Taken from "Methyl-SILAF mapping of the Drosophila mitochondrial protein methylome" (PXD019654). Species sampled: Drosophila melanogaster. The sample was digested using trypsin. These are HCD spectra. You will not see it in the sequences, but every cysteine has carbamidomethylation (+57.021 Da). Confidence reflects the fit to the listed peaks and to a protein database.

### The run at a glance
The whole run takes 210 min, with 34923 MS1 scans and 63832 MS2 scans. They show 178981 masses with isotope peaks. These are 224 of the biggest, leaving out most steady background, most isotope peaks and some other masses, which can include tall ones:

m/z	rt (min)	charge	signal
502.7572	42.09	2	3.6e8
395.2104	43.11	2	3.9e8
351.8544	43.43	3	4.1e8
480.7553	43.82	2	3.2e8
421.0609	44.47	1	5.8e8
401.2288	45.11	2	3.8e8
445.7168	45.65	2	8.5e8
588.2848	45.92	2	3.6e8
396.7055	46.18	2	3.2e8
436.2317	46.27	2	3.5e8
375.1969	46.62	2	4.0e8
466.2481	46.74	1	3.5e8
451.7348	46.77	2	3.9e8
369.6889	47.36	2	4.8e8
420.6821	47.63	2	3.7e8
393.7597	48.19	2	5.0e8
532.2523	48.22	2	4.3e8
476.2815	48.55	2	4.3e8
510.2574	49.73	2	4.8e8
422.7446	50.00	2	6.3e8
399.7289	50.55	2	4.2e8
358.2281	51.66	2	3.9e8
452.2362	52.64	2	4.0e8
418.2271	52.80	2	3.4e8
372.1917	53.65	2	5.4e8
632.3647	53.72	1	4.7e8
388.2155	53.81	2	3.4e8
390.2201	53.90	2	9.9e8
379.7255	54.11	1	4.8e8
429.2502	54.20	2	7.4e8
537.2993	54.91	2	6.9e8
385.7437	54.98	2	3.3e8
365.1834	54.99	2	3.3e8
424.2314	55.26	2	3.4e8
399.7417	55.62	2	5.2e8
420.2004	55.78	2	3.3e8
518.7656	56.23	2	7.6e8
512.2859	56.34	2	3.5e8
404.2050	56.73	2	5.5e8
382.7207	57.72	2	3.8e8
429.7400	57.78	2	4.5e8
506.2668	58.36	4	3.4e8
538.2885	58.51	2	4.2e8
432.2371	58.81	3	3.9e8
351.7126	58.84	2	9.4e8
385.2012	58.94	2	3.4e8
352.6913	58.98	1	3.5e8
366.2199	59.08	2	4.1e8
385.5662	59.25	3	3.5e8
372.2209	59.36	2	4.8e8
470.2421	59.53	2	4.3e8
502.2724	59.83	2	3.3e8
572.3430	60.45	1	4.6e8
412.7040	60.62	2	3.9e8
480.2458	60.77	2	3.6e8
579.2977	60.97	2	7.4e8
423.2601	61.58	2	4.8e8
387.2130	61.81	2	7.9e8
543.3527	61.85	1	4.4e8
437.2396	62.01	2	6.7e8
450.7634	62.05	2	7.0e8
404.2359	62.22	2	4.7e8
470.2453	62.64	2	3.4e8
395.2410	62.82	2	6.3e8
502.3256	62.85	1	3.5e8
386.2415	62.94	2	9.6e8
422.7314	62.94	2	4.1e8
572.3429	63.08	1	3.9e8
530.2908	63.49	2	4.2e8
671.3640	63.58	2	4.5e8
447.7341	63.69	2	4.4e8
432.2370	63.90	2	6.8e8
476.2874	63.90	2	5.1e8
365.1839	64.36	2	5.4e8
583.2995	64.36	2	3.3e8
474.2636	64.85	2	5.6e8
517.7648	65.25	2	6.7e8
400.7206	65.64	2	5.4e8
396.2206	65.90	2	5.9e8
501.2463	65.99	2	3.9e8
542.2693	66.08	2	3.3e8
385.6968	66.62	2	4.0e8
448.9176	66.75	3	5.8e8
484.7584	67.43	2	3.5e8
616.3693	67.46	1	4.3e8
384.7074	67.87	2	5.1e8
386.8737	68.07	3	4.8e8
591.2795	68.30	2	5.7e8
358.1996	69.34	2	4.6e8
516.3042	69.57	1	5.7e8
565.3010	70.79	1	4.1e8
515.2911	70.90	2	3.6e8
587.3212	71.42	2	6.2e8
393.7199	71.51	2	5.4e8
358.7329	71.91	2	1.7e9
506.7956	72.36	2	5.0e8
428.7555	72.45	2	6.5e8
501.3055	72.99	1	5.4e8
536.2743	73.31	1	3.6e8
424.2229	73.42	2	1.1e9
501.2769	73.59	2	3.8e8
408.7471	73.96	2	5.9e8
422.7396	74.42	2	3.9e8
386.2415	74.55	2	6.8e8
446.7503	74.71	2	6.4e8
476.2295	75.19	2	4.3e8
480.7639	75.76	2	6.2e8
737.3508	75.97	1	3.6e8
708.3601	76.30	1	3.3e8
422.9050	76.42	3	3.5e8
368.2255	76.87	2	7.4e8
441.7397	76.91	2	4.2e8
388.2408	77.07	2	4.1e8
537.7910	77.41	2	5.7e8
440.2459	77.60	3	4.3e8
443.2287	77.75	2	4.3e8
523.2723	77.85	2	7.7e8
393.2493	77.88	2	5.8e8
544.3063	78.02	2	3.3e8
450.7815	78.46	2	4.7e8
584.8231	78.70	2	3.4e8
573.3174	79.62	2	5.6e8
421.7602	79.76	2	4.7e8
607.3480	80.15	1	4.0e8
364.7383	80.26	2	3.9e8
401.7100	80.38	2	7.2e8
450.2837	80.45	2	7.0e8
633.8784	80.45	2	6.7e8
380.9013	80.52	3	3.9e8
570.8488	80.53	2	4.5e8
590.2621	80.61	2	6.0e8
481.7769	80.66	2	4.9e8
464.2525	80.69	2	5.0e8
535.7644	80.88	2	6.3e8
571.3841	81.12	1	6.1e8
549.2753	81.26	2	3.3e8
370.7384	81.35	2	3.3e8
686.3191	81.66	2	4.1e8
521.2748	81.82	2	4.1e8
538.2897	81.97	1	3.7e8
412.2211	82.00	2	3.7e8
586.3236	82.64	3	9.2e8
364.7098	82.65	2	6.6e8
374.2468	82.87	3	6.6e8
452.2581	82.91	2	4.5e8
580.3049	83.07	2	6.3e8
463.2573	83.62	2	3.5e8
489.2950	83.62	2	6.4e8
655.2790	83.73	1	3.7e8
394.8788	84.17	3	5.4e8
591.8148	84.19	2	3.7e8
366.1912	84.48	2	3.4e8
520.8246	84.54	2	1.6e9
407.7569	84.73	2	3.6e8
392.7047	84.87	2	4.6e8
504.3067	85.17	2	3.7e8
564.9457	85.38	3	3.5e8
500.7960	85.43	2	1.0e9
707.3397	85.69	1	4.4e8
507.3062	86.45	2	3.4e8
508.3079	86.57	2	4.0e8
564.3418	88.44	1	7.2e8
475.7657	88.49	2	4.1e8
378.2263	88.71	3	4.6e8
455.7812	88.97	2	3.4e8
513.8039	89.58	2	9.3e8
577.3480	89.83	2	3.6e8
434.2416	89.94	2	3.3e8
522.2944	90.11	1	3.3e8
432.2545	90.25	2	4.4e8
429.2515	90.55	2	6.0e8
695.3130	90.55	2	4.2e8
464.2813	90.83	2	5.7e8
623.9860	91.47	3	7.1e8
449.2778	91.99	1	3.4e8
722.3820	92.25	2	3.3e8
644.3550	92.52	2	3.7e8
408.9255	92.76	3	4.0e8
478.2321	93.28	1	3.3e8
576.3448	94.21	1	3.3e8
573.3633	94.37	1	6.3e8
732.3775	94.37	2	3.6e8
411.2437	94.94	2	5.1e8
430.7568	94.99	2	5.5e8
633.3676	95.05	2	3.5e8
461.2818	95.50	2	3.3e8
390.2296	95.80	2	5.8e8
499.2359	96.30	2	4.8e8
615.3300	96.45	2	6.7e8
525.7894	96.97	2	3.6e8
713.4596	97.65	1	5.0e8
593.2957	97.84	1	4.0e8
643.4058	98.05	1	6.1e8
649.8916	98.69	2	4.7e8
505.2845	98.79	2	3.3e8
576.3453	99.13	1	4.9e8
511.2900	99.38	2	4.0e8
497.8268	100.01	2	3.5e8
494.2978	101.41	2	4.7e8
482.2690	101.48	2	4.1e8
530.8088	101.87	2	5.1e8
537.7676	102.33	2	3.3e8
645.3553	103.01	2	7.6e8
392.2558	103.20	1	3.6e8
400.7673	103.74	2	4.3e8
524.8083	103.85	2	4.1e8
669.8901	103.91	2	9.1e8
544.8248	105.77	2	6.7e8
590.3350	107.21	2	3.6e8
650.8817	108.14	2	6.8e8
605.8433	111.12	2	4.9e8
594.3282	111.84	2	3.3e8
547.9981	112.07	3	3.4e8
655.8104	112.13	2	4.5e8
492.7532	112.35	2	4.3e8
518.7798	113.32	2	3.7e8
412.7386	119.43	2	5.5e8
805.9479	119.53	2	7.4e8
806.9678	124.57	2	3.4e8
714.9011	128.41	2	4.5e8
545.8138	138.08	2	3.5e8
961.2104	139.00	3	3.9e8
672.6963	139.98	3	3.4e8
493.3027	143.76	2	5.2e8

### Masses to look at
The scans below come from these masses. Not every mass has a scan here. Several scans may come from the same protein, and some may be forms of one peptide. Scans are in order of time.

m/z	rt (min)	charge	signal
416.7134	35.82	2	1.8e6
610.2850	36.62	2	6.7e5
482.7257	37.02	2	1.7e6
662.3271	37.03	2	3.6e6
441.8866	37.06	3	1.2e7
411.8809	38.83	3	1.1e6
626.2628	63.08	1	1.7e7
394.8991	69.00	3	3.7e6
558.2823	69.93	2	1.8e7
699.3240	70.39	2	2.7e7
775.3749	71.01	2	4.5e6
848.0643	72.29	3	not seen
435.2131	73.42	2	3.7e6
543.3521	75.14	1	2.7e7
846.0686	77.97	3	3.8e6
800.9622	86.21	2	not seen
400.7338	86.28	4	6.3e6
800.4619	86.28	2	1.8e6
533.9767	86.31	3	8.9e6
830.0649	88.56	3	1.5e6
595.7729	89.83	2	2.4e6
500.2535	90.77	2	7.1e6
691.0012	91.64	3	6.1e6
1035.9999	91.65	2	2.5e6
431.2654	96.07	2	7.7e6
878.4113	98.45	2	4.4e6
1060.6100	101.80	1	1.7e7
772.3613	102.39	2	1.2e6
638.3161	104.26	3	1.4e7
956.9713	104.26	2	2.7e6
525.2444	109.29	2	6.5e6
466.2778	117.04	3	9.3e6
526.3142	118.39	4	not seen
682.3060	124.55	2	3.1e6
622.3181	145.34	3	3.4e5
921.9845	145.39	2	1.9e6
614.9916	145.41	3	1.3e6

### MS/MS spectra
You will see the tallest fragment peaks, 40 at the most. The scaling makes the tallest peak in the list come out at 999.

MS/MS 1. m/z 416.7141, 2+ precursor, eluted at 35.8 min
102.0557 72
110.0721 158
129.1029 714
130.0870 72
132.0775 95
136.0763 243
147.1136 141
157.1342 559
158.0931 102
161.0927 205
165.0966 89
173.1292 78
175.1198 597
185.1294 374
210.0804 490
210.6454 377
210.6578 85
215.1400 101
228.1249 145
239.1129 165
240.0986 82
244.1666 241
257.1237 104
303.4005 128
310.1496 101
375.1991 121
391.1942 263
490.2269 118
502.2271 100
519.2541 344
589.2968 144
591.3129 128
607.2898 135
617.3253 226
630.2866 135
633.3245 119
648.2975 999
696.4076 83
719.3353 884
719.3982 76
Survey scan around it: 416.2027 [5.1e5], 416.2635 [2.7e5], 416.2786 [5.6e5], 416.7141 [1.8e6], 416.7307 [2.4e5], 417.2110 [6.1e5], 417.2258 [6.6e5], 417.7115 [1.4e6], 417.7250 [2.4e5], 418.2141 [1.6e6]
Sequence: LAEQSER, very high
Source protein: 14-3-3 protein zeta (14-3-3zeta, P29310)
Assignments: y5+ at 648.2975 | y6+ at 719.3353 | y1+ at 175.1198 | a2+ at 157.1342 | b2+ at 185.1294 | y4+ at 519.2541 | y3+ at 391.1942 | y5-H2O+ at 630.2866 | y1-NH3+ at 158.0931 | y4-NH3+ at 502.2271 | imm E at 102.0557

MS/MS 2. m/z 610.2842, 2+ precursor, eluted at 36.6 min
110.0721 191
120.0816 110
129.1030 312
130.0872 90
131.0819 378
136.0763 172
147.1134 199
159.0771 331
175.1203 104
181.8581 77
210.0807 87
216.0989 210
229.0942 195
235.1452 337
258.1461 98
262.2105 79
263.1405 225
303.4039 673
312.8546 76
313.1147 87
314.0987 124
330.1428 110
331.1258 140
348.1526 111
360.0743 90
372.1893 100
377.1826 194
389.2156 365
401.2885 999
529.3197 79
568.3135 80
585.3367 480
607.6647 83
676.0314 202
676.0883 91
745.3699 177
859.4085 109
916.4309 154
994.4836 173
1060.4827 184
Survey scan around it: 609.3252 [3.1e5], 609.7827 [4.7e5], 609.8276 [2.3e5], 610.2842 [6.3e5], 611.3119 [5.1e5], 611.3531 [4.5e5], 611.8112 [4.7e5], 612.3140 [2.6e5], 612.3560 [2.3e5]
Sequence: SAGSGNCPVNQK at M+1, very high
Source protein: LD26327p (CG7298, Q7Z2C7)
Assignments: y5+ at 585.3367 | a2+ at 131.0819 | y3+ at 389.2156 | b2+ at 159.0771 | y1-H2O+ at 129.1030 | b3+ at 216.0989 | y1+ at 147.1134 | y10+ at 1060.4827 | y6+ at 745.3699 | y8+ at 916.4309 | y7+ at 859.4085 | y3-NH3+ at 372.1893 | y2-NH3+ at 258.1461 | y1-NH3+ at 130.0872 | y5-NH3+ at 568.3135

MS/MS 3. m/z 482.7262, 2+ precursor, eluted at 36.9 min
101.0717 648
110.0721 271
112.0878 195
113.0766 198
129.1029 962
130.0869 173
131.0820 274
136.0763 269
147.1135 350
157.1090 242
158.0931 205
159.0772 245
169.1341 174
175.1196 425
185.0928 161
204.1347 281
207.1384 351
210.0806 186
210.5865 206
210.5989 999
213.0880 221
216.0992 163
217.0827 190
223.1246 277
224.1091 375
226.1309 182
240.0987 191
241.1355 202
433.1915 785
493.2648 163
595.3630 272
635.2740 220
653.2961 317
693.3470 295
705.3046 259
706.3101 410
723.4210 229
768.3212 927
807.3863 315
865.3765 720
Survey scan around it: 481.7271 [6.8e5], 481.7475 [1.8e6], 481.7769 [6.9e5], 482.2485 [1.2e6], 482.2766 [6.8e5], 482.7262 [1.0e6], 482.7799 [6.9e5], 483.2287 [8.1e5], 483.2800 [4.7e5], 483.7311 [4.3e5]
Sequence: VPDCTGTSK, very high
Source protein: Uncharacterized protein, isoform A (Dmel\CG6403, Q9VBC0)
Assignments: y1-H2O+ at 129.1029 | y7+ at 768.3212 | y8++ at 433.1915 | y8+ at 865.3765 | y1+ at 147.1135 | y6+ at 653.2961 | a2+ at 169.1341 | y1-NH3+ at 130.0869 | y5+ at 493.2648

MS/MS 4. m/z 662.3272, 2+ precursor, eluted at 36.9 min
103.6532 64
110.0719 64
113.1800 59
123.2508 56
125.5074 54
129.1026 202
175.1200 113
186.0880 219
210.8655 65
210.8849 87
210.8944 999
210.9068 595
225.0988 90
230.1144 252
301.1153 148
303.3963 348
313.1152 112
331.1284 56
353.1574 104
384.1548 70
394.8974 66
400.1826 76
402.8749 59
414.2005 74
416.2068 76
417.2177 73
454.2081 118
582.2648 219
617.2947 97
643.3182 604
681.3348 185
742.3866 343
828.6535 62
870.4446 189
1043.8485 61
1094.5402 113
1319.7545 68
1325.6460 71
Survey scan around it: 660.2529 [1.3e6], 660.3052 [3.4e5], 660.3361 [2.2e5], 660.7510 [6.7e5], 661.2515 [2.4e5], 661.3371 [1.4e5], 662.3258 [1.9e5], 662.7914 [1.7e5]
Sequence: TQSHQVPEQNR, very high
Source protein: Heat shock protein 75 kDa, mitochondrial (Trap1, A1Z6L9)
Assignments: y5+ at 643.3182 | y6+ at 742.3866 | b2+ at 230.1144 | b5+ at 582.2648 | y7+ at 870.4446 | b6+ at 681.3348 | b4+ at 454.2081 | y9+ at 1094.5402 | y1+ at 175.1200 | QSH internal at 353.1574 | y3+ at 417.2177 | imm H at 110.0719

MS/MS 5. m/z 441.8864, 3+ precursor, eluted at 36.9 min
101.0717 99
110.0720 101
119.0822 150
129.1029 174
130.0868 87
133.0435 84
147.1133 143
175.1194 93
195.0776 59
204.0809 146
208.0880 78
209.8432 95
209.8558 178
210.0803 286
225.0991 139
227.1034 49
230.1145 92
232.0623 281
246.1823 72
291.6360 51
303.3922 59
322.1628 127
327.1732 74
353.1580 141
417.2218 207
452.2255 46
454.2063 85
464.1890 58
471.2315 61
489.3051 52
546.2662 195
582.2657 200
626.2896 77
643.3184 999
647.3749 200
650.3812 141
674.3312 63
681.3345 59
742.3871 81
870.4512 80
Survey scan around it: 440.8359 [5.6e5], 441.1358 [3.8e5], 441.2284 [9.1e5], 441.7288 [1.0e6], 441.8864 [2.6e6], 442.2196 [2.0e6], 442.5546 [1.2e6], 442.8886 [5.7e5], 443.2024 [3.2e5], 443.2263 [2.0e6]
The same neutral mass as scan 4, at another charge and at about the same time. Shared peaks include that scan's b4+, b5+, b6+, y1+, y3+, y5+, y6+ and y7+.
Sequence: TQSHQVPEQNR, very high
Source protein: Heat shock protein 75 kDa, mitochondrial (Trap1, A1Z6L9)
Assignments: y5+ at 643.3184 | y3+ at 417.2218 | b5+ at 582.2657 | y4+ at 546.2662 | QSH internal at 353.1580 | SH internal at 225.0991 | y5++ at 322.1628 | imm H at 110.0720 | imm Q at 101.0717 | y1+ at 175.1194 | b2+ at 230.1145 | b4+ at 454.2063 | y6+ at 742.3871 | y7+ at 870.4512 | y5-NH3+ at 626.2896 | b6+ at 681.3345 | b5++ at 291.6360 | PE internal at 227.1034 | SHQV internal at 452.2255

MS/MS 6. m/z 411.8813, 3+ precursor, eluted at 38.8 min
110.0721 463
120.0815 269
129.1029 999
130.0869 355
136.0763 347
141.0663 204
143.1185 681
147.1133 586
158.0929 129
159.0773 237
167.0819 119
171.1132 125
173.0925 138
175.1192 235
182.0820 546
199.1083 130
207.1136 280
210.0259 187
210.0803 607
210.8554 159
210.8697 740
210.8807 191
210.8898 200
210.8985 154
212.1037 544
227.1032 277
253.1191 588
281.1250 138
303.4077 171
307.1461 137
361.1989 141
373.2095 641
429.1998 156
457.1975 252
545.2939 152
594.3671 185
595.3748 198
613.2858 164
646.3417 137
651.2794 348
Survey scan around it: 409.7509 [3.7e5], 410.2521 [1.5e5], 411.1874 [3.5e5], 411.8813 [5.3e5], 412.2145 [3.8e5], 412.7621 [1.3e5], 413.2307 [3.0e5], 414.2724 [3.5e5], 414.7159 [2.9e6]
Sequence: EAHHLTTAPEK, high
Source protein: Cytochrome b5-related protein (Cyt-b5-r, P19967)
Assignments: y1-H2O+ at 129.1029 | y3+ at 373.2095 | y1+ at 147.1133 | imm H at 110.0721 | y1-NH3+ at 130.0869 | b4-H2O+ at 457.1975 | y5+ at 545.2939 | a2+ at 173.0925 | y6+ at 646.3417

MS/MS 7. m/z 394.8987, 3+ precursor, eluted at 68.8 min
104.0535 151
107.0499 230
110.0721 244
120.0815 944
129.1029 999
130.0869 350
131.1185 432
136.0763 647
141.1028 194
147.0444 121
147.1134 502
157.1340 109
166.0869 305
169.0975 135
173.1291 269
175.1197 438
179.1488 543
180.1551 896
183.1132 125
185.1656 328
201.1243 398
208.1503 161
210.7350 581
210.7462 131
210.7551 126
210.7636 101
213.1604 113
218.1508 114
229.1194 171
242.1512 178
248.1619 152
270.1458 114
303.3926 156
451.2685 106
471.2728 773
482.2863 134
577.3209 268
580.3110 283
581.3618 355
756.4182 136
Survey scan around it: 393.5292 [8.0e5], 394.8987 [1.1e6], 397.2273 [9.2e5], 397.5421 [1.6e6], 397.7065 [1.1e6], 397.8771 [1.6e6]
Sequence: unassigned

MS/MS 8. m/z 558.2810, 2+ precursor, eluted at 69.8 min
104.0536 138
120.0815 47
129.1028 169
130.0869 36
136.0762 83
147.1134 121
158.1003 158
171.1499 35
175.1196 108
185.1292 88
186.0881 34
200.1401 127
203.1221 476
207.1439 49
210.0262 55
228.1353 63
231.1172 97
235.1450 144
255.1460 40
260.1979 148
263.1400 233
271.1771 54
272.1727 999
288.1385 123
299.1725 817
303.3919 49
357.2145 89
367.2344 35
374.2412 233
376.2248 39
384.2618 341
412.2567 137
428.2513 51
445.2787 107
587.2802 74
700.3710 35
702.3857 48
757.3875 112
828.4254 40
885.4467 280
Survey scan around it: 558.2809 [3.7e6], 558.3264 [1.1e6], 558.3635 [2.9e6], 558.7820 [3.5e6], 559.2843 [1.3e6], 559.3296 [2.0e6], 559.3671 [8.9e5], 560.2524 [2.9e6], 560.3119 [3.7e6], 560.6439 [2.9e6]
Sequence: MVGAGLAEDPR, very high
Source protein: Heat shock protein 75 kDa, mitochondrial (Trap1, A1Z6L9)
Assignments: y2+ at 272.1727 | GAGL internal at 299.1725 | a2+ at 203.1221 | y9+ at 885.4467 | imm M at 104.0536 | b3+ at 288.1385 | y7+ at 757.3875 | y1+ at 175.1196 | b2+ at 231.1172 | LA internal at 185.1292 | y5+ at 587.2802 | VGA internal at 228.1353 | y8+ at 828.4254 | y2-NH3+ at 255.1460 | y6+ at 700.3710 | GAG internal at 186.0881

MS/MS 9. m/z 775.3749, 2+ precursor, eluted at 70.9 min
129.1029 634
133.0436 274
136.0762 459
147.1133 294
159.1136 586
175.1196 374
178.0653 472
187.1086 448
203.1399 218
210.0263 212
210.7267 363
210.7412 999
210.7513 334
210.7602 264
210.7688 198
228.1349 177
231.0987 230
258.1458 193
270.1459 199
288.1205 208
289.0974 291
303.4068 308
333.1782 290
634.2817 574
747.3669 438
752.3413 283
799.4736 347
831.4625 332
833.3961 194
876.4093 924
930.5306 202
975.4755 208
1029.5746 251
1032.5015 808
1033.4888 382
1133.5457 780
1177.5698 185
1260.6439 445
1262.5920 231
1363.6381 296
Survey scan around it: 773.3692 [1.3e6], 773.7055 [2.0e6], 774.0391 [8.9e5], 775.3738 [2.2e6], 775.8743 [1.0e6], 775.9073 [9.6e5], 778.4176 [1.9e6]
Sequence: SVTETGVELSNEER, very high
Source protein: 14-3-3 protein zeta (14-3-3zeta, P29310)
Assignments: y7+ at 876.4093 | y9+ at 1032.5015 | y10+ at 1133.5457 | a2+ at 159.1136 | y5+ at 634.2817 | b2+ at 187.1086 | y6+ at 747.3669 | y1+ at 175.1196 | y12+ at 1363.6381 | y11+ at 1262.5920 | ETG internal at 288.1205 | y8+ at 975.4755 | b3-H2O+ at 270.1459 | TGV internal at 258.1458

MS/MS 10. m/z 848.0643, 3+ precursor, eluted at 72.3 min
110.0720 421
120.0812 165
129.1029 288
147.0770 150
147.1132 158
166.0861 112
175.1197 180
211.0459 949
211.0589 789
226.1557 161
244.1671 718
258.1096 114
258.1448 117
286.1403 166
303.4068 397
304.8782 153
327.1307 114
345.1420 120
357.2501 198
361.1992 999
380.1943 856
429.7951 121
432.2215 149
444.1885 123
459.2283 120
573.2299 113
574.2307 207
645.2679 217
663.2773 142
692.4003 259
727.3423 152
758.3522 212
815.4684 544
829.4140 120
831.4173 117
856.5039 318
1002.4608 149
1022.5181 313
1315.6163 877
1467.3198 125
Sequence: no confident match

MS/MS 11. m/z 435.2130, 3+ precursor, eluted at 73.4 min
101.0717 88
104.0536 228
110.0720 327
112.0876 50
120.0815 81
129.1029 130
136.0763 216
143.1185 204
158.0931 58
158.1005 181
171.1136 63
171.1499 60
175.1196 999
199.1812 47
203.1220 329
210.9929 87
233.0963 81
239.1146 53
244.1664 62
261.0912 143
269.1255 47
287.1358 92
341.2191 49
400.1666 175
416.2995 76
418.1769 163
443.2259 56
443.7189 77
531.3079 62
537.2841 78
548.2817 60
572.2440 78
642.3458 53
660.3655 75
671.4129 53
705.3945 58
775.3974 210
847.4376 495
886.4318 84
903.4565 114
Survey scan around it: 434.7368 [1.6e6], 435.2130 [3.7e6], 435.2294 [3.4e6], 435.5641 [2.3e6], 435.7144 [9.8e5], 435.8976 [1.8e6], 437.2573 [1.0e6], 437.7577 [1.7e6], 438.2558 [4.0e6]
Sequence: RQDDGAEGLWR at M+1, moderate
Source protein: Cytochrome b5-related protein (Cyt-b5-r, P19967), if the peptide is right
Assignments: y1+ at 175.1196 | imm Q at 101.0717 | b5+ at 572.2440 | y4+ at 531.3079 | y1-NH3+ at 158.0931 | y5-H2O+ at 642.3458 | imm R-NH3 at 112.0876

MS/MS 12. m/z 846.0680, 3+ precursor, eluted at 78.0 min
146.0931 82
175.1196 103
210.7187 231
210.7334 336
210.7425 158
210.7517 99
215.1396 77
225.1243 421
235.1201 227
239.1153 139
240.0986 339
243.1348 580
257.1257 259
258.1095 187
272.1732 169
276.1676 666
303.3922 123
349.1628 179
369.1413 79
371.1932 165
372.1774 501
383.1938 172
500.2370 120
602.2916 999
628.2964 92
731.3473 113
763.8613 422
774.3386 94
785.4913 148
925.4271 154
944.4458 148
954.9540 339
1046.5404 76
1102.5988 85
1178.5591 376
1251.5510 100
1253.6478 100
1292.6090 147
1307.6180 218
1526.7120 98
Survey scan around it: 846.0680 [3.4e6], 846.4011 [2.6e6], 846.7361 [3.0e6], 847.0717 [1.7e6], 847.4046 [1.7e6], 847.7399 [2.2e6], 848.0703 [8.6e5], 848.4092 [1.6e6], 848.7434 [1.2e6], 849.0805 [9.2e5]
Sequence: [Acetyl]-SLEQQPAVDPHNPHGLGDPNDTR, very high
Source protein: COX assembly mitochondrial protein (Dmel\CG17996, Q9VJJ1)
Assignments: y5+ at 602.2916 | y2+ at 276.1676 | b2+ at 243.1348 | b3+ at 372.1774 | y14++ at 763.8613 | b2-H2O+ at 225.1243 | y11+ at 1178.5591 | EQ-H2O internal at 240.0986 | y18++ at 954.9540 | QQ internal at 257.1257 | PH internal at 235.1201 | EQ internal at 258.1095 | PHN internal at 349.1628 | PAVD internal at 383.1938 | LEQ internal at 371.1932 | y9+ at 944.4458 | y12+ at 1292.6090 | b4+ at 500.2370 | y1+ at 175.1196 | y14+ at 1526.7120 | y7+ at 774.3386 | b5+ at 628.2964 | a2+ at 215.1396

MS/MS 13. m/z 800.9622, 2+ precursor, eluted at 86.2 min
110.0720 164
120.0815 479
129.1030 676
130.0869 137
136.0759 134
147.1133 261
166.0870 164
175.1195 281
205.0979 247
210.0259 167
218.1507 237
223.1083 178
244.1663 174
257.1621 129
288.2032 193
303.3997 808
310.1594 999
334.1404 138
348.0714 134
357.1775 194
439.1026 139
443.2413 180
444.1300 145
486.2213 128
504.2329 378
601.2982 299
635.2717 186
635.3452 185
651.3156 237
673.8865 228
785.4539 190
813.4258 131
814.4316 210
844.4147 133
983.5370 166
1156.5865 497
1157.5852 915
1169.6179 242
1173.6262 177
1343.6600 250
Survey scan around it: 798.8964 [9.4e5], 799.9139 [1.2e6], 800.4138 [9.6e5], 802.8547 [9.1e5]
Sequence: LRESDKDLAQLIAK at M+1, high
Source protein: Heat shock protein 75 kDa, mitochondrial (Trap1, A1Z6L9)
Assignments: b10+ 13C at 1157.5852 | y1-H2O+ at 129.1030 | b10+ at 1156.5865 | b5+ at 601.2982 | y1+ at 147.1133 | y2+ at 218.1507 | b11++ at 635.3452 | y1-NH3+ at 130.0869 | b7+ at 844.4147

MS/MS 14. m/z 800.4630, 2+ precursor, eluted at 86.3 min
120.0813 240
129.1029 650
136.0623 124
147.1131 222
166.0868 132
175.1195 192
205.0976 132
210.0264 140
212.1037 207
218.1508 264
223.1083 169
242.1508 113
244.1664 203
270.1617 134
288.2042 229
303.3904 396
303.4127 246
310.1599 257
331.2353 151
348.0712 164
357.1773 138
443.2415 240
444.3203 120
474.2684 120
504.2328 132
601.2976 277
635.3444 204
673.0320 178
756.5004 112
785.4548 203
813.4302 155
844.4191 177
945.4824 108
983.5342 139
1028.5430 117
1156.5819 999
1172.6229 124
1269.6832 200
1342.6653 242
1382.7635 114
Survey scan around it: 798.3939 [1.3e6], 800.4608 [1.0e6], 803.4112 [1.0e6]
Sequence: LRESDKDLAQLIAK, very high
Source protein: Heat shock protein 75 kDa, mitochondrial (Trap1, A1Z6L9)
Assignments: y1-H2O+ at 129.1029 | b5+ at 601.2976 | y2+ at 218.1508 | y1+ at 147.1131 | b11++ at 635.3444 | b11+ at 1269.6832 | b7+ at 844.4191 | y3+ at 331.2353 | y4+ at 444.3203 | b9+ at 1028.5430 | b12+ at 1382.7635 | y7+ at 756.5004

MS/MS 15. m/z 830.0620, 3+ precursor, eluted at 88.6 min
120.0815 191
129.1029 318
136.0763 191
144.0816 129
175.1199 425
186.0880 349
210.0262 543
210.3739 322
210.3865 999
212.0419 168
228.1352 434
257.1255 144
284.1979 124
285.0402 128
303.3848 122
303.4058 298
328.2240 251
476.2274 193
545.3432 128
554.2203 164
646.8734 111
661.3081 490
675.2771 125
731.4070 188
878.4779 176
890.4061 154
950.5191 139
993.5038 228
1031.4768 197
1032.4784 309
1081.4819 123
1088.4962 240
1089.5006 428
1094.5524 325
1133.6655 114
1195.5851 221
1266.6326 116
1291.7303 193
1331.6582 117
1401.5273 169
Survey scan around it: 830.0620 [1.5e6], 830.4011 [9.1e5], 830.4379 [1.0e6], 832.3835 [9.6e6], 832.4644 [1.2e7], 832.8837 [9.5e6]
Sequence: EMREESKETTATTDFGEGSLLR at M+1, high
Source protein: Heat shock protein 75 kDa, mitochondrial (Trap1, A1Z6L9)
Assignments: y1+ at 175.1199 | y10+ at 1094.5524 | y9+ at 993.5038 | imm F at 120.0815 | y7+ at 731.4070 | y8+ at 878.4779 | b7+ at 890.4061 | y5+ at 545.3432 | b5+ at 675.2771 | y12+ at 1266.6326

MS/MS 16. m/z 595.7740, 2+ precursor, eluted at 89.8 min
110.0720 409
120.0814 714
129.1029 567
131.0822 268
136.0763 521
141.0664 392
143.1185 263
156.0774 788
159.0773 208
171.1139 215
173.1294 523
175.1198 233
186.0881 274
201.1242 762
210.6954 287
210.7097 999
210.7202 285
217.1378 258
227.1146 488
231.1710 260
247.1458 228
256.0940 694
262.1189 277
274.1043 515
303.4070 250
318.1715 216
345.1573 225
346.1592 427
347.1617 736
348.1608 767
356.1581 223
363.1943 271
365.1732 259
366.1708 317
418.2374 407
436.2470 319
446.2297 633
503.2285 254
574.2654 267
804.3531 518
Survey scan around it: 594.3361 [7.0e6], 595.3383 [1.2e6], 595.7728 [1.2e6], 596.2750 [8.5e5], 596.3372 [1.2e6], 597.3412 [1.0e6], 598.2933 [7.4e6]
Sequence: GTDITEAFEAH, very high
Source protein: Cytochrome b5-related protein (Cyt-b5-r, P19967)
Assignments: y1+ at 156.0774 | imm F at 120.0814 | b3-H2O+ at 256.0940 | y7+ at 804.3531 | b3+ at 274.1043 | y2+ at 227.1146 | imm H at 110.0720 | b2-H2O+ at 141.0664 | a2+ at 131.0822 | y5+ at 574.2654 | y4+ at 503.2285 | y3+ at 356.1581 | b2+ at 159.0773

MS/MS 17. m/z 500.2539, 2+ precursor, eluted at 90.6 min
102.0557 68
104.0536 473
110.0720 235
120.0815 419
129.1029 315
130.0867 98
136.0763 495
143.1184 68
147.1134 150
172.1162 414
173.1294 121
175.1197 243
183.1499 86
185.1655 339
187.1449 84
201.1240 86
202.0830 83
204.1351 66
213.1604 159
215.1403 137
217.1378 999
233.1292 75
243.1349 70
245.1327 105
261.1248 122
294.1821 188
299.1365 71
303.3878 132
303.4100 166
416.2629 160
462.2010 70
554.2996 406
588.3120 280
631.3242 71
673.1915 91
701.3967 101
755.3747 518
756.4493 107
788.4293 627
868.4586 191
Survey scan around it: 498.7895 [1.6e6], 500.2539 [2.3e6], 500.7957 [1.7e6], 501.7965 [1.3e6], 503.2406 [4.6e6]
Sequence: MLSNPYFK, very high
Source protein: Uncharacterized protein (Dmel\CG15386, Q9VQ88)
Assignments: a2+ at 217.1378 | y6+ at 755.3747 | imm Y at 136.0763 | imm M at 104.0536 | imm F at 120.0815 | y4+ at 554.2996 | y1-H2O+ at 129.1029 | y7+ at 868.4586 | y2+ at 294.1821 | y1+ at 147.1134 | PY internal at 261.1248 | LS-CO internal at 173.1294 | b2+ at 245.1327 | y1-NH3+ at 130.0867 | LS internal at 201.1240 | SN internal at 202.0830 | PY-CO internal at 233.1292 | SNP internal at 299.1365 | SNPY internal at 462.2010

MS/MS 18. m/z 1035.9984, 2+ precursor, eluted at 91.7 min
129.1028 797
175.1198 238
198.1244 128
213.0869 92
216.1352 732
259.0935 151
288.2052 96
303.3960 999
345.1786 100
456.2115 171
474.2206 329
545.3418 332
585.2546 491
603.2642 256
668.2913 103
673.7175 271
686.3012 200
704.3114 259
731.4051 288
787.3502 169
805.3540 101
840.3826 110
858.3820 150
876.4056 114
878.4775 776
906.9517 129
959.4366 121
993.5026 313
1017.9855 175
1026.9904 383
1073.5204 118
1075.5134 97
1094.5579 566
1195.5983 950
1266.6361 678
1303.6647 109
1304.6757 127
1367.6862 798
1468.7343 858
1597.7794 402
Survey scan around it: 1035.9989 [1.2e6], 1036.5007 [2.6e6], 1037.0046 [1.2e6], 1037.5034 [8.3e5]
Sequence: EESKETTATTDFGEGSLLR, very high
Source protein: Heat shock protein 75 kDa, mitochondrial (Trap1, A1Z6L9)
Assignments: y11+ at 1195.5983 | y14+ at 1468.7343 | y13+ at 1367.6862 | y8+ at 878.4775 | SK internal at 216.1352 | y12+ at 1266.6361 | y10+ at 1094.5579 | b5-H2O+ at 585.2546 | y15+ at 1597.7794 | precursor-H2O++ at 1026.9904 | y5+ at 545.3418 | b4+ at 474.2206 | y9+ at 993.5026 | y7+ at 731.4051 | b6+ at 704.3114 | b5+ at 603.2642 | y1+ at 175.1198 | b6-H2O+ at 686.3012 | b4-H2O+ at 456.2115 | b7-H2O+ at 787.3502 | b2+ at 259.0935 | b8-H2O+ at 858.3820 | y17++ at 906.9517 | SK-H2O internal at 198.1244 | b9-H2O+ at 959.4366 | b8+ at 876.4056 | b7+ at 805.3540 | ESK internal at 345.1786 | y2+ at 288.2052

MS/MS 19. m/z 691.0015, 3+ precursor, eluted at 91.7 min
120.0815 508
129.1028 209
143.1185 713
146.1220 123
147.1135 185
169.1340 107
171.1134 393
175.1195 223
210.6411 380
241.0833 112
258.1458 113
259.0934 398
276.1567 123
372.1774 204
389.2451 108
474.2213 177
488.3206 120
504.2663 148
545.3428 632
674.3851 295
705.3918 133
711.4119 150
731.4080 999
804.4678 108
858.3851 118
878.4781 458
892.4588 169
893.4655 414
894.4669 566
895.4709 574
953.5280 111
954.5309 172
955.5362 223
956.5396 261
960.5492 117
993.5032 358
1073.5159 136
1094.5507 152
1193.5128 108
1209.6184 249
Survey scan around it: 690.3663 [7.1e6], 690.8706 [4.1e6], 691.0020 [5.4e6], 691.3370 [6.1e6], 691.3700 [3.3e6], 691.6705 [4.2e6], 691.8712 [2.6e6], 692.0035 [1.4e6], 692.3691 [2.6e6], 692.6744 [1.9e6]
The same neutral mass as scan 18, in a different charge state and at about the same time. Recurring here: that scan's b2+, b4+, y1+, y5+, y7+, y8+, y9+ and y10+.
Sequence: EESKETTATTDFGEGSLLR, very high
Source protein: Heat shock protein 75 kDa, mitochondrial (Trap1, A1Z6L9)
Assignments: y7+ at 731.4080 | y5+ at 545.3428 | imm F at 120.0815 | y8+ at 878.4781 | b2+ at 259.0934 | y9+ at 993.5032 | y6+ at 674.3851 | y1+ at 175.1195 | b4+ at 474.2213 | y10+ at 1094.5507 | y4+ at 488.3206 | b8-H2O+ at 858.3851 | KE internal at 258.1458 | b2-H2O+ at 241.0833 | b11+ at 1193.5128

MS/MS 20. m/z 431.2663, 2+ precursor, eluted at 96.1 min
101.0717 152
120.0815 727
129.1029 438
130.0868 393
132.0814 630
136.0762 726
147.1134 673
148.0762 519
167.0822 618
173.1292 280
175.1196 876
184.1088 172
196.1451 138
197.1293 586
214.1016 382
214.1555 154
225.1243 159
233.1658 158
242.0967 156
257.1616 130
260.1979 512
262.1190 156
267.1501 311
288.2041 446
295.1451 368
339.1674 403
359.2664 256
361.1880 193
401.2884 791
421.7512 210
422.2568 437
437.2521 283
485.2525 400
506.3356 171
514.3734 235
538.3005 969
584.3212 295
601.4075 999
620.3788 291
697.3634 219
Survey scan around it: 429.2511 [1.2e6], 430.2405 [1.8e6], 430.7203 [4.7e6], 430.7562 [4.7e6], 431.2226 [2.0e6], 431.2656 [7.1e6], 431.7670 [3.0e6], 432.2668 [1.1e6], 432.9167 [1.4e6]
Sequence: QLNFVLK, high
Source protein: Large ribosomal subunit protein uL22m (mRpL22, Q9VXB5)
Assignments: imm F at 120.0815 | y1+ at 147.1134 | y2+ at 260.1979 | y1-H2O+ at 129.1029 | precursor-H2O++ at 422.2568 | b3-NH3+ at 339.1674 | b4-H2O+ at 485.2525 | y1-NH3+ at 130.0868 | b5-H2O+ at 584.3212 | y5+ at 620.3788 | y3+ at 359.2664 | NFV internal at 361.1880 | y4+ at 506.3356 | b2-NH3+ at 225.1243 | a2+ at 214.1555 | a1+ at 101.0717

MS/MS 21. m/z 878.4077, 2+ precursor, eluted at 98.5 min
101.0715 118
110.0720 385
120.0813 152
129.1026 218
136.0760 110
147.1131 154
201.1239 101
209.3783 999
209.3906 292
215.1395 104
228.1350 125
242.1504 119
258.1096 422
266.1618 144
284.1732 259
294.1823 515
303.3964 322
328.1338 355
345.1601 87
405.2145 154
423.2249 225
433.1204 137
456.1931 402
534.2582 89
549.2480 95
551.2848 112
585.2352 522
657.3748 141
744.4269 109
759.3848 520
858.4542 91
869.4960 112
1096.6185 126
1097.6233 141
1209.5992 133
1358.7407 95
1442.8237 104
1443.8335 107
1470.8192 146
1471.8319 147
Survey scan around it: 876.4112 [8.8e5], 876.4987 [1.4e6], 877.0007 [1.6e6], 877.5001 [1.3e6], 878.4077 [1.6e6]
Sequence: SDDDLSTYVPLNGACK at M+1, high
Source protein: LD26327p (CG7298, Q7Z2C7)
Assignments: y7+ at 759.3848 | y1-H2O+ at 129.1026 | y1+ at 147.1131 | b4+ at 433.1204 | y11+ at 1209.5992 | imm Y at 136.0760 | y5+ at 549.2480 | y8+ at 858.4542

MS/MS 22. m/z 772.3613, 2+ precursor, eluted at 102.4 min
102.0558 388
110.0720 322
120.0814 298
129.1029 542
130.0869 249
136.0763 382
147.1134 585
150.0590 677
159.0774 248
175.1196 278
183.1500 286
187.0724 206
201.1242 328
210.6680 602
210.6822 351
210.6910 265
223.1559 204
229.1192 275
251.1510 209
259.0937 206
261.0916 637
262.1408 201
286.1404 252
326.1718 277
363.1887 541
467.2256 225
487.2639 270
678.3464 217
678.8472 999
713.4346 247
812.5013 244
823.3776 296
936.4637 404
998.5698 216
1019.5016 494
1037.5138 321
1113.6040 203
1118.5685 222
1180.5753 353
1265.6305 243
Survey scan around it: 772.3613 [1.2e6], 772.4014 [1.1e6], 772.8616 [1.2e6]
Sequence: LDTHPCVITVEEM, very high
Source protein: Heat shock protein 75 kDa, mitochondrial (Trap1, A1Z6L9)
Assignments: y1+ at 150.0590 | y2-H2O+ at 261.0916 | b9-H2O+ at 1019.5016 | b8+ at 936.4637 | imm E at 102.0558 | a2+ at 201.1242 | imm H at 110.0720 | b9+ at 1037.5138 | b7+ at 823.3776 | b2+ at 229.1192 | b11+ at 1265.6305 | b4+ at 467.2256 | b10-H2O+ at 1118.5685

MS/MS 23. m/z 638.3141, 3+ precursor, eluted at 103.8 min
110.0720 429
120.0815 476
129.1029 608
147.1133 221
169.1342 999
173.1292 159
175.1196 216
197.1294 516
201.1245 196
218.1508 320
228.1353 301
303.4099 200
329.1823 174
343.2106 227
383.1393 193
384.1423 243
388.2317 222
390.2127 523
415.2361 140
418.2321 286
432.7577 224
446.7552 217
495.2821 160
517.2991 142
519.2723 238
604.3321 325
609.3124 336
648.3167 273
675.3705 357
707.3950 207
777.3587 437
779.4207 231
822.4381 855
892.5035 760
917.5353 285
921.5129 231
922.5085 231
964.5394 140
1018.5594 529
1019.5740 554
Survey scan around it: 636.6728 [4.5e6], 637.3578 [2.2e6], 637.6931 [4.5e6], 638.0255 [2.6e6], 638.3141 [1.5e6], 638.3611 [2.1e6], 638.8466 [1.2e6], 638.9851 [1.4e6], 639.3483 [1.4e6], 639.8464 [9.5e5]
Sequence: LDTHPCVITVEEMAAAR, high
Source protein: Heat shock protein 75 kDa, mitochondrial (Trap1, A1Z6L9)
Assignments: y7+ at 777.3587 | imm H at 110.0720 | y6+ at 648.3167 | y5+ at 519.2723 | y4+ at 388.2317 | y1+ at 175.1196 | a2+ at 201.1245
Looks chimeric with: KGGTQHLGLPVFASVAEAK (3+), giving y1+ at 147.1133 | y2+ at 218.1508 | y4+ at 418.2321 | y5+ at 517.2991 | y6+ at 604.3321 | b6+ at 609.3124 | y7+ at 675.3705 | b8+ at 779.4207 | y8+ at 822.4381 | b9+ at 892.5035 | y9+ at 921.5129 | y10+ at 1018.5594

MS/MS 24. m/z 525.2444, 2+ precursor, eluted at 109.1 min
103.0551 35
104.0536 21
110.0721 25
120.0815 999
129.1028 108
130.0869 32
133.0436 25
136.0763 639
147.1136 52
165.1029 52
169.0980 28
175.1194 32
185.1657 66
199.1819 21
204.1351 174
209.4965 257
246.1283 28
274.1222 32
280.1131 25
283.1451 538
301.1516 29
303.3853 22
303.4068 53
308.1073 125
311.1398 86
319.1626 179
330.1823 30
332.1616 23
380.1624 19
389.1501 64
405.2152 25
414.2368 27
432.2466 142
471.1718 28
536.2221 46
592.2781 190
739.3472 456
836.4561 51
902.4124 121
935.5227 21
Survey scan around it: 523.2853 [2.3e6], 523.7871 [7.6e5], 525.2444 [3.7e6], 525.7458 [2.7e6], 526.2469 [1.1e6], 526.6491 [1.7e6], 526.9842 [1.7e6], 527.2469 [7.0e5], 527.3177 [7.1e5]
Sequence: FYFCLDGK, very high
Source protein: Uncharacterized protein, isoform A (Dmel\CG6403, Q9VBC0)
Assignments: imm F at 120.0815 | imm Y at 136.0763 | a2+ at 283.1451 | y6+ at 739.3472 | y5+ at 592.2781 | y3+ at 319.1626 | y2+ at 204.1351 | y4+ at 432.2466 | FC internal at 308.1073 | y7+ at 902.4124 | y1-H2O+ at 129.1028 | b2+ at 311.1398 | CLD internal at 389.1501 | y1+ at 147.1136 | FCLD internal at 536.2221 | CL internal at 274.1222 | y1-NH3+ at 130.0869 | y3-H2O+ at 301.1516 | CL-CO internal at 246.1283 | YFC internal at 471.1718 | y4-H2O+ at 414.2368 | FC-CO internal at 280.1131 | imm C(cam) at 133.0436

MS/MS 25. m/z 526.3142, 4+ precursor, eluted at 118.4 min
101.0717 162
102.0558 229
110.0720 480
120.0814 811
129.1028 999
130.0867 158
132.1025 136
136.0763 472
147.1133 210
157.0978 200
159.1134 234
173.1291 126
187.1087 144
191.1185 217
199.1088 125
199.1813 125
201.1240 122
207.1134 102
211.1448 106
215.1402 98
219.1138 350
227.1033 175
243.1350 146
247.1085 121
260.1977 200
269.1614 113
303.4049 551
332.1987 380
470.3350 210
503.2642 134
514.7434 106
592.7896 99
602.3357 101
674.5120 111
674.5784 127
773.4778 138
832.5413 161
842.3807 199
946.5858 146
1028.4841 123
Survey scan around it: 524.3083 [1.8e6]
Sequence: FALLQPELEINPKHPIIK at M+2, high
Source protein: Heat shock protein 75 kDa, mitochondrial (Trap1, A1Z6L9)
Assignments: y1-H2O+ at 129.1028 | imm F at 120.0814 | imm H at 110.0720 | b3+ at 332.1987 | b2+ at 219.1138 | imm E at 102.0558 | a2+ at 191.1185 | y1+ at 147.1133 | y4+ at 470.3350 | y2+ at 260.1977 | imm Q at 101.0717 | y7+ at 832.5413 | y1-NH3+ at 130.0867 | y8+ at 946.5858

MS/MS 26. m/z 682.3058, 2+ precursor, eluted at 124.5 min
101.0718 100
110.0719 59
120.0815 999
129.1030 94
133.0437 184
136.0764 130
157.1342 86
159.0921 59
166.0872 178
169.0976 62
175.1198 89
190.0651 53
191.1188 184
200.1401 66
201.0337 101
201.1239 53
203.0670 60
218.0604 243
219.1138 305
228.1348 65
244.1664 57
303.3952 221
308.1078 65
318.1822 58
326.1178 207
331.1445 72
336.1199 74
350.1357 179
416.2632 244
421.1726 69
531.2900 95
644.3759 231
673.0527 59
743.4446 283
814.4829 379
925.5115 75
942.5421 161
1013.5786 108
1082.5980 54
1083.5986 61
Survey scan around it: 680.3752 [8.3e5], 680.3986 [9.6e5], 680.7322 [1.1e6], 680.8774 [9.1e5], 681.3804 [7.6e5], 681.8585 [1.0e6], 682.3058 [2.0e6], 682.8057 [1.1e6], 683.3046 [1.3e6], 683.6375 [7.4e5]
Sequence: AFVSQDGYLGCF, low
Source protein: Uncharacterized protein, isoform A (Dmel\CG6403, Q9VBC0), if the peptide is right
Assignments: imm F at 120.0815 | b2+ at 219.1138 | y2+ at 326.1178 | imm C(cam) at 133.0437 | a2+ at 191.1188 | y1+ at 166.0872 | imm Y at 136.0764 | imm Q at 101.0718 | DGY internal at 336.1199 | LGC internal at 331.1445 | y2-H2O+ at 308.1078 | b3+ at 318.1822

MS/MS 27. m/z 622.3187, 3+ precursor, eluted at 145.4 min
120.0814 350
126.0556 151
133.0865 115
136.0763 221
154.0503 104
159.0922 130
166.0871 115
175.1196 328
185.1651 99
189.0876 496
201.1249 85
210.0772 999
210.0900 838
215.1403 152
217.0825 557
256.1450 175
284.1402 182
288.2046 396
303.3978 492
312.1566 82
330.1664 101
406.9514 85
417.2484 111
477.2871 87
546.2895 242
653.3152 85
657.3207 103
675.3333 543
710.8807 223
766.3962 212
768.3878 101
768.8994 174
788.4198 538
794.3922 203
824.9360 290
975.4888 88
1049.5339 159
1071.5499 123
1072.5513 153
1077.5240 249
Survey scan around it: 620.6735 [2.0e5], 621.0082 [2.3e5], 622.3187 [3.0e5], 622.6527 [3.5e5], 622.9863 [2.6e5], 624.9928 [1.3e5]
Sequence: SELDTLIPWLEEELR + a sodium ion in place of a proton (+21.982 Da) (site open), high
Source protein: Heat shock protein 75 kDa, mitochondrial (Trap1, A1Z6L9)
Assignments: b2+ at 217.0825 | y5+ at 675.3333 | y6+ at 788.4198 | a2+ at 189.0876 | y2+ at 288.2046 | y1+ at 175.1196 | y13++ at 824.9360 | b9+ at 1077.5240 | y4+ at 546.2895 | a7+ at 766.3962 | b7+ at 794.3922 | PW internal at 284.1402 | PW-CO internal at 256.1450 | a9+ at 1049.5339 | y8+ 13C at 1072.5513 | TL internal at 215.1403 | imm W at 159.0922 | y8+ at 1071.5499 | y3+ at 417.2484 | y5-H2O+ at 657.3207 | b3+ at 330.1664 | y12++ at 768.3878 | b3-H2O+ at 312.1566

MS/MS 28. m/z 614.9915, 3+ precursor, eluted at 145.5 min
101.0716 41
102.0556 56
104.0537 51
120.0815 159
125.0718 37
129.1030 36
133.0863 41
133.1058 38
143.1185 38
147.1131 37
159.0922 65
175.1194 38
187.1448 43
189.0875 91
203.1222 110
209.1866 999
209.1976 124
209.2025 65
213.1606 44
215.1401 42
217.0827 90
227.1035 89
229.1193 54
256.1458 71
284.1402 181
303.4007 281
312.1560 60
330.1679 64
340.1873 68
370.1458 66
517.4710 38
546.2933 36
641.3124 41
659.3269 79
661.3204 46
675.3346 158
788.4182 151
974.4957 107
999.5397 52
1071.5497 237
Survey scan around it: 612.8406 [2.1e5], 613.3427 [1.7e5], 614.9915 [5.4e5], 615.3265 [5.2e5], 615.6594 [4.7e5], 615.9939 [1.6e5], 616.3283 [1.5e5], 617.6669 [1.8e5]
Relative to scan 27, the neutral mass is about 21.98 Da lighter. Shared peaks include scan 27's b2+, b3+, y1+, y4+, y5+, y6+ and y8+.
Sequence: SELDTLIPWLEEELR, very high
Source protein: Heat shock protein 75 kDa, mitochondrial (Trap1, A1Z6L9)
Assignments: y8+ at 1071.5497 | y5+ at 675.3346 | y6+ at 788.4182 | y7+ at 974.4957 | a2+ at 189.0875 | b2+ at 217.0827 | b6+ at 659.3269 | imm W at 159.0922 | b3+ at 330.1679 | b3-H2O+ at 312.1560 | imm E at 102.0556 | b6-H2O+ at 641.3124 | y1+ at 175.1194 | y4+ at 546.2933

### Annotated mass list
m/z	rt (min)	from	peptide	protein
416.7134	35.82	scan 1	LAEQSER	14-3-3zeta
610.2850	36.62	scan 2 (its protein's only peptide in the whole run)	SAGSGNCPVNQK at M+1	LD26327p (Q7Z2C7) (rests on one peptide)
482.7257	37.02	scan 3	VPDCTGTSK	Uncharacterized protein, isoform A (Q9VBC0)
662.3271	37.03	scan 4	TQSHQVPEQNR	Trap1
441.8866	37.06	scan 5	TQSHQVPEQNR	Trap1
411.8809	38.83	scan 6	EAHHLTTAPEK	Cyt-b5-r
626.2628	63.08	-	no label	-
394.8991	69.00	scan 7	no label	-
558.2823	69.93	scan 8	MVGAGLAEDPR	Trap1
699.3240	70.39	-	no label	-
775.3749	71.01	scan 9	SVTETGVELSNEER	14-3-3zeta
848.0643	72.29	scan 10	no label	-
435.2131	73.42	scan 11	RQDDGAEGLWR at M+1 (uncertain)	Cyt-b5-r, if the peptide is right
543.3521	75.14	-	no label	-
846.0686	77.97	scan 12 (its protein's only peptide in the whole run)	[Acetyl]-SLEQQPAVDPHNPHGLGDPNDTR	COX assembly mitochondrial protein (Q9VJJ1) (rests on one peptide)
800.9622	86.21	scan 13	LRESDKDLAQLIAK at M+1	Trap1
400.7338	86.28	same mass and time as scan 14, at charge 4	LRESDKDLAQLIAK	Trap1
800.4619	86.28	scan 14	LRESDKDLAQLIAK	Trap1
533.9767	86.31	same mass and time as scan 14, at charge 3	LRESDKDLAQLIAK	Trap1
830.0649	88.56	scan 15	EMREESKETTATTDFGEGSLLR at M+1	Trap1
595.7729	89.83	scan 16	GTDITEAFEAH	Cyt-b5-r
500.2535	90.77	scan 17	MLSNPYFK	Uncharacterized protein (Q9VQ88)
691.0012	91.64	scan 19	EESKETTATTDFGEGSLLR	Trap1
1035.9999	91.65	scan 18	EESKETTATTDFGEGSLLR	Trap1
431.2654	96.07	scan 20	QLNFVLK	mRpL22
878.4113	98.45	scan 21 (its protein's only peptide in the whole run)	SDDDLSTYVPLNGACK at M+1	LD26327p (Q7Z2C7) (rests on one peptide)
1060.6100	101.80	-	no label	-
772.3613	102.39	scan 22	LDTHPCVITVEEM	Trap1
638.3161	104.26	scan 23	LDTHPCVITVEEMAAAR	Trap1
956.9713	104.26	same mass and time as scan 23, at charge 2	LDTHPCVITVEEMAAAR	Trap1
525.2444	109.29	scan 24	FYFCLDGK	Uncharacterized protein, isoform A (Q9VBC0)
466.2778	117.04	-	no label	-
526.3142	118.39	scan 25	FALLQPELEINPKHPIIK at M+2	Trap1
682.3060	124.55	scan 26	AFVSQDGYLGCF (uncertain)	Uncharacterized protein, isoform A (Q9VBC0), if the peptide is right
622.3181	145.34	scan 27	SELDTLIPWLEEELR with a sodium ion in place of a proton (+21.982 Da) (unlocalised)	Trap1
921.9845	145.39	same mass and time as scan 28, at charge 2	SELDTLIPWLEEELR	Trap1
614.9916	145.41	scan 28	SELDTLIPWLEEELR	Trap1

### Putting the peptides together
- Scans 1 and 9: 2 peptides of 14-3-3 protein zeta (14-3-3zeta, P29310). These scans cover residues 15-21 and 31-44 of its 248 residues.
- Scans 2 and 21: 2 peptides of LD26327p (CG7298, Q7Z2C7). These scans cover residues 140-151 and 357-372 of its 390 residues.
- Scans 3 and 24: 2 peptides of Uncharacterized protein, isoform A (Dmel\CG6403, Q9VBC0). These scans cover residues 45-52 and 90-98 of its 153 residues. Scan 26 may belong here too.
- Scans 4, 5, 8, 13, 14, 15, 18, 19, 22, 23, 25, 27 and 28: 9 peptides of Heat shock protein 75 kDa, mitochondrial (Trap1, A1Z6L9). These scans cover residues 542-578, 590-606, 611-639, 644-657 and 664-674 of its 691 residues.
- Scans 6 and 16: 2 peptides of Cytochrome b5-related protein (Cyt-b5-r, P19967). These scans cover residues 71-89 of its 436 residues. Scan 11 may belong here too.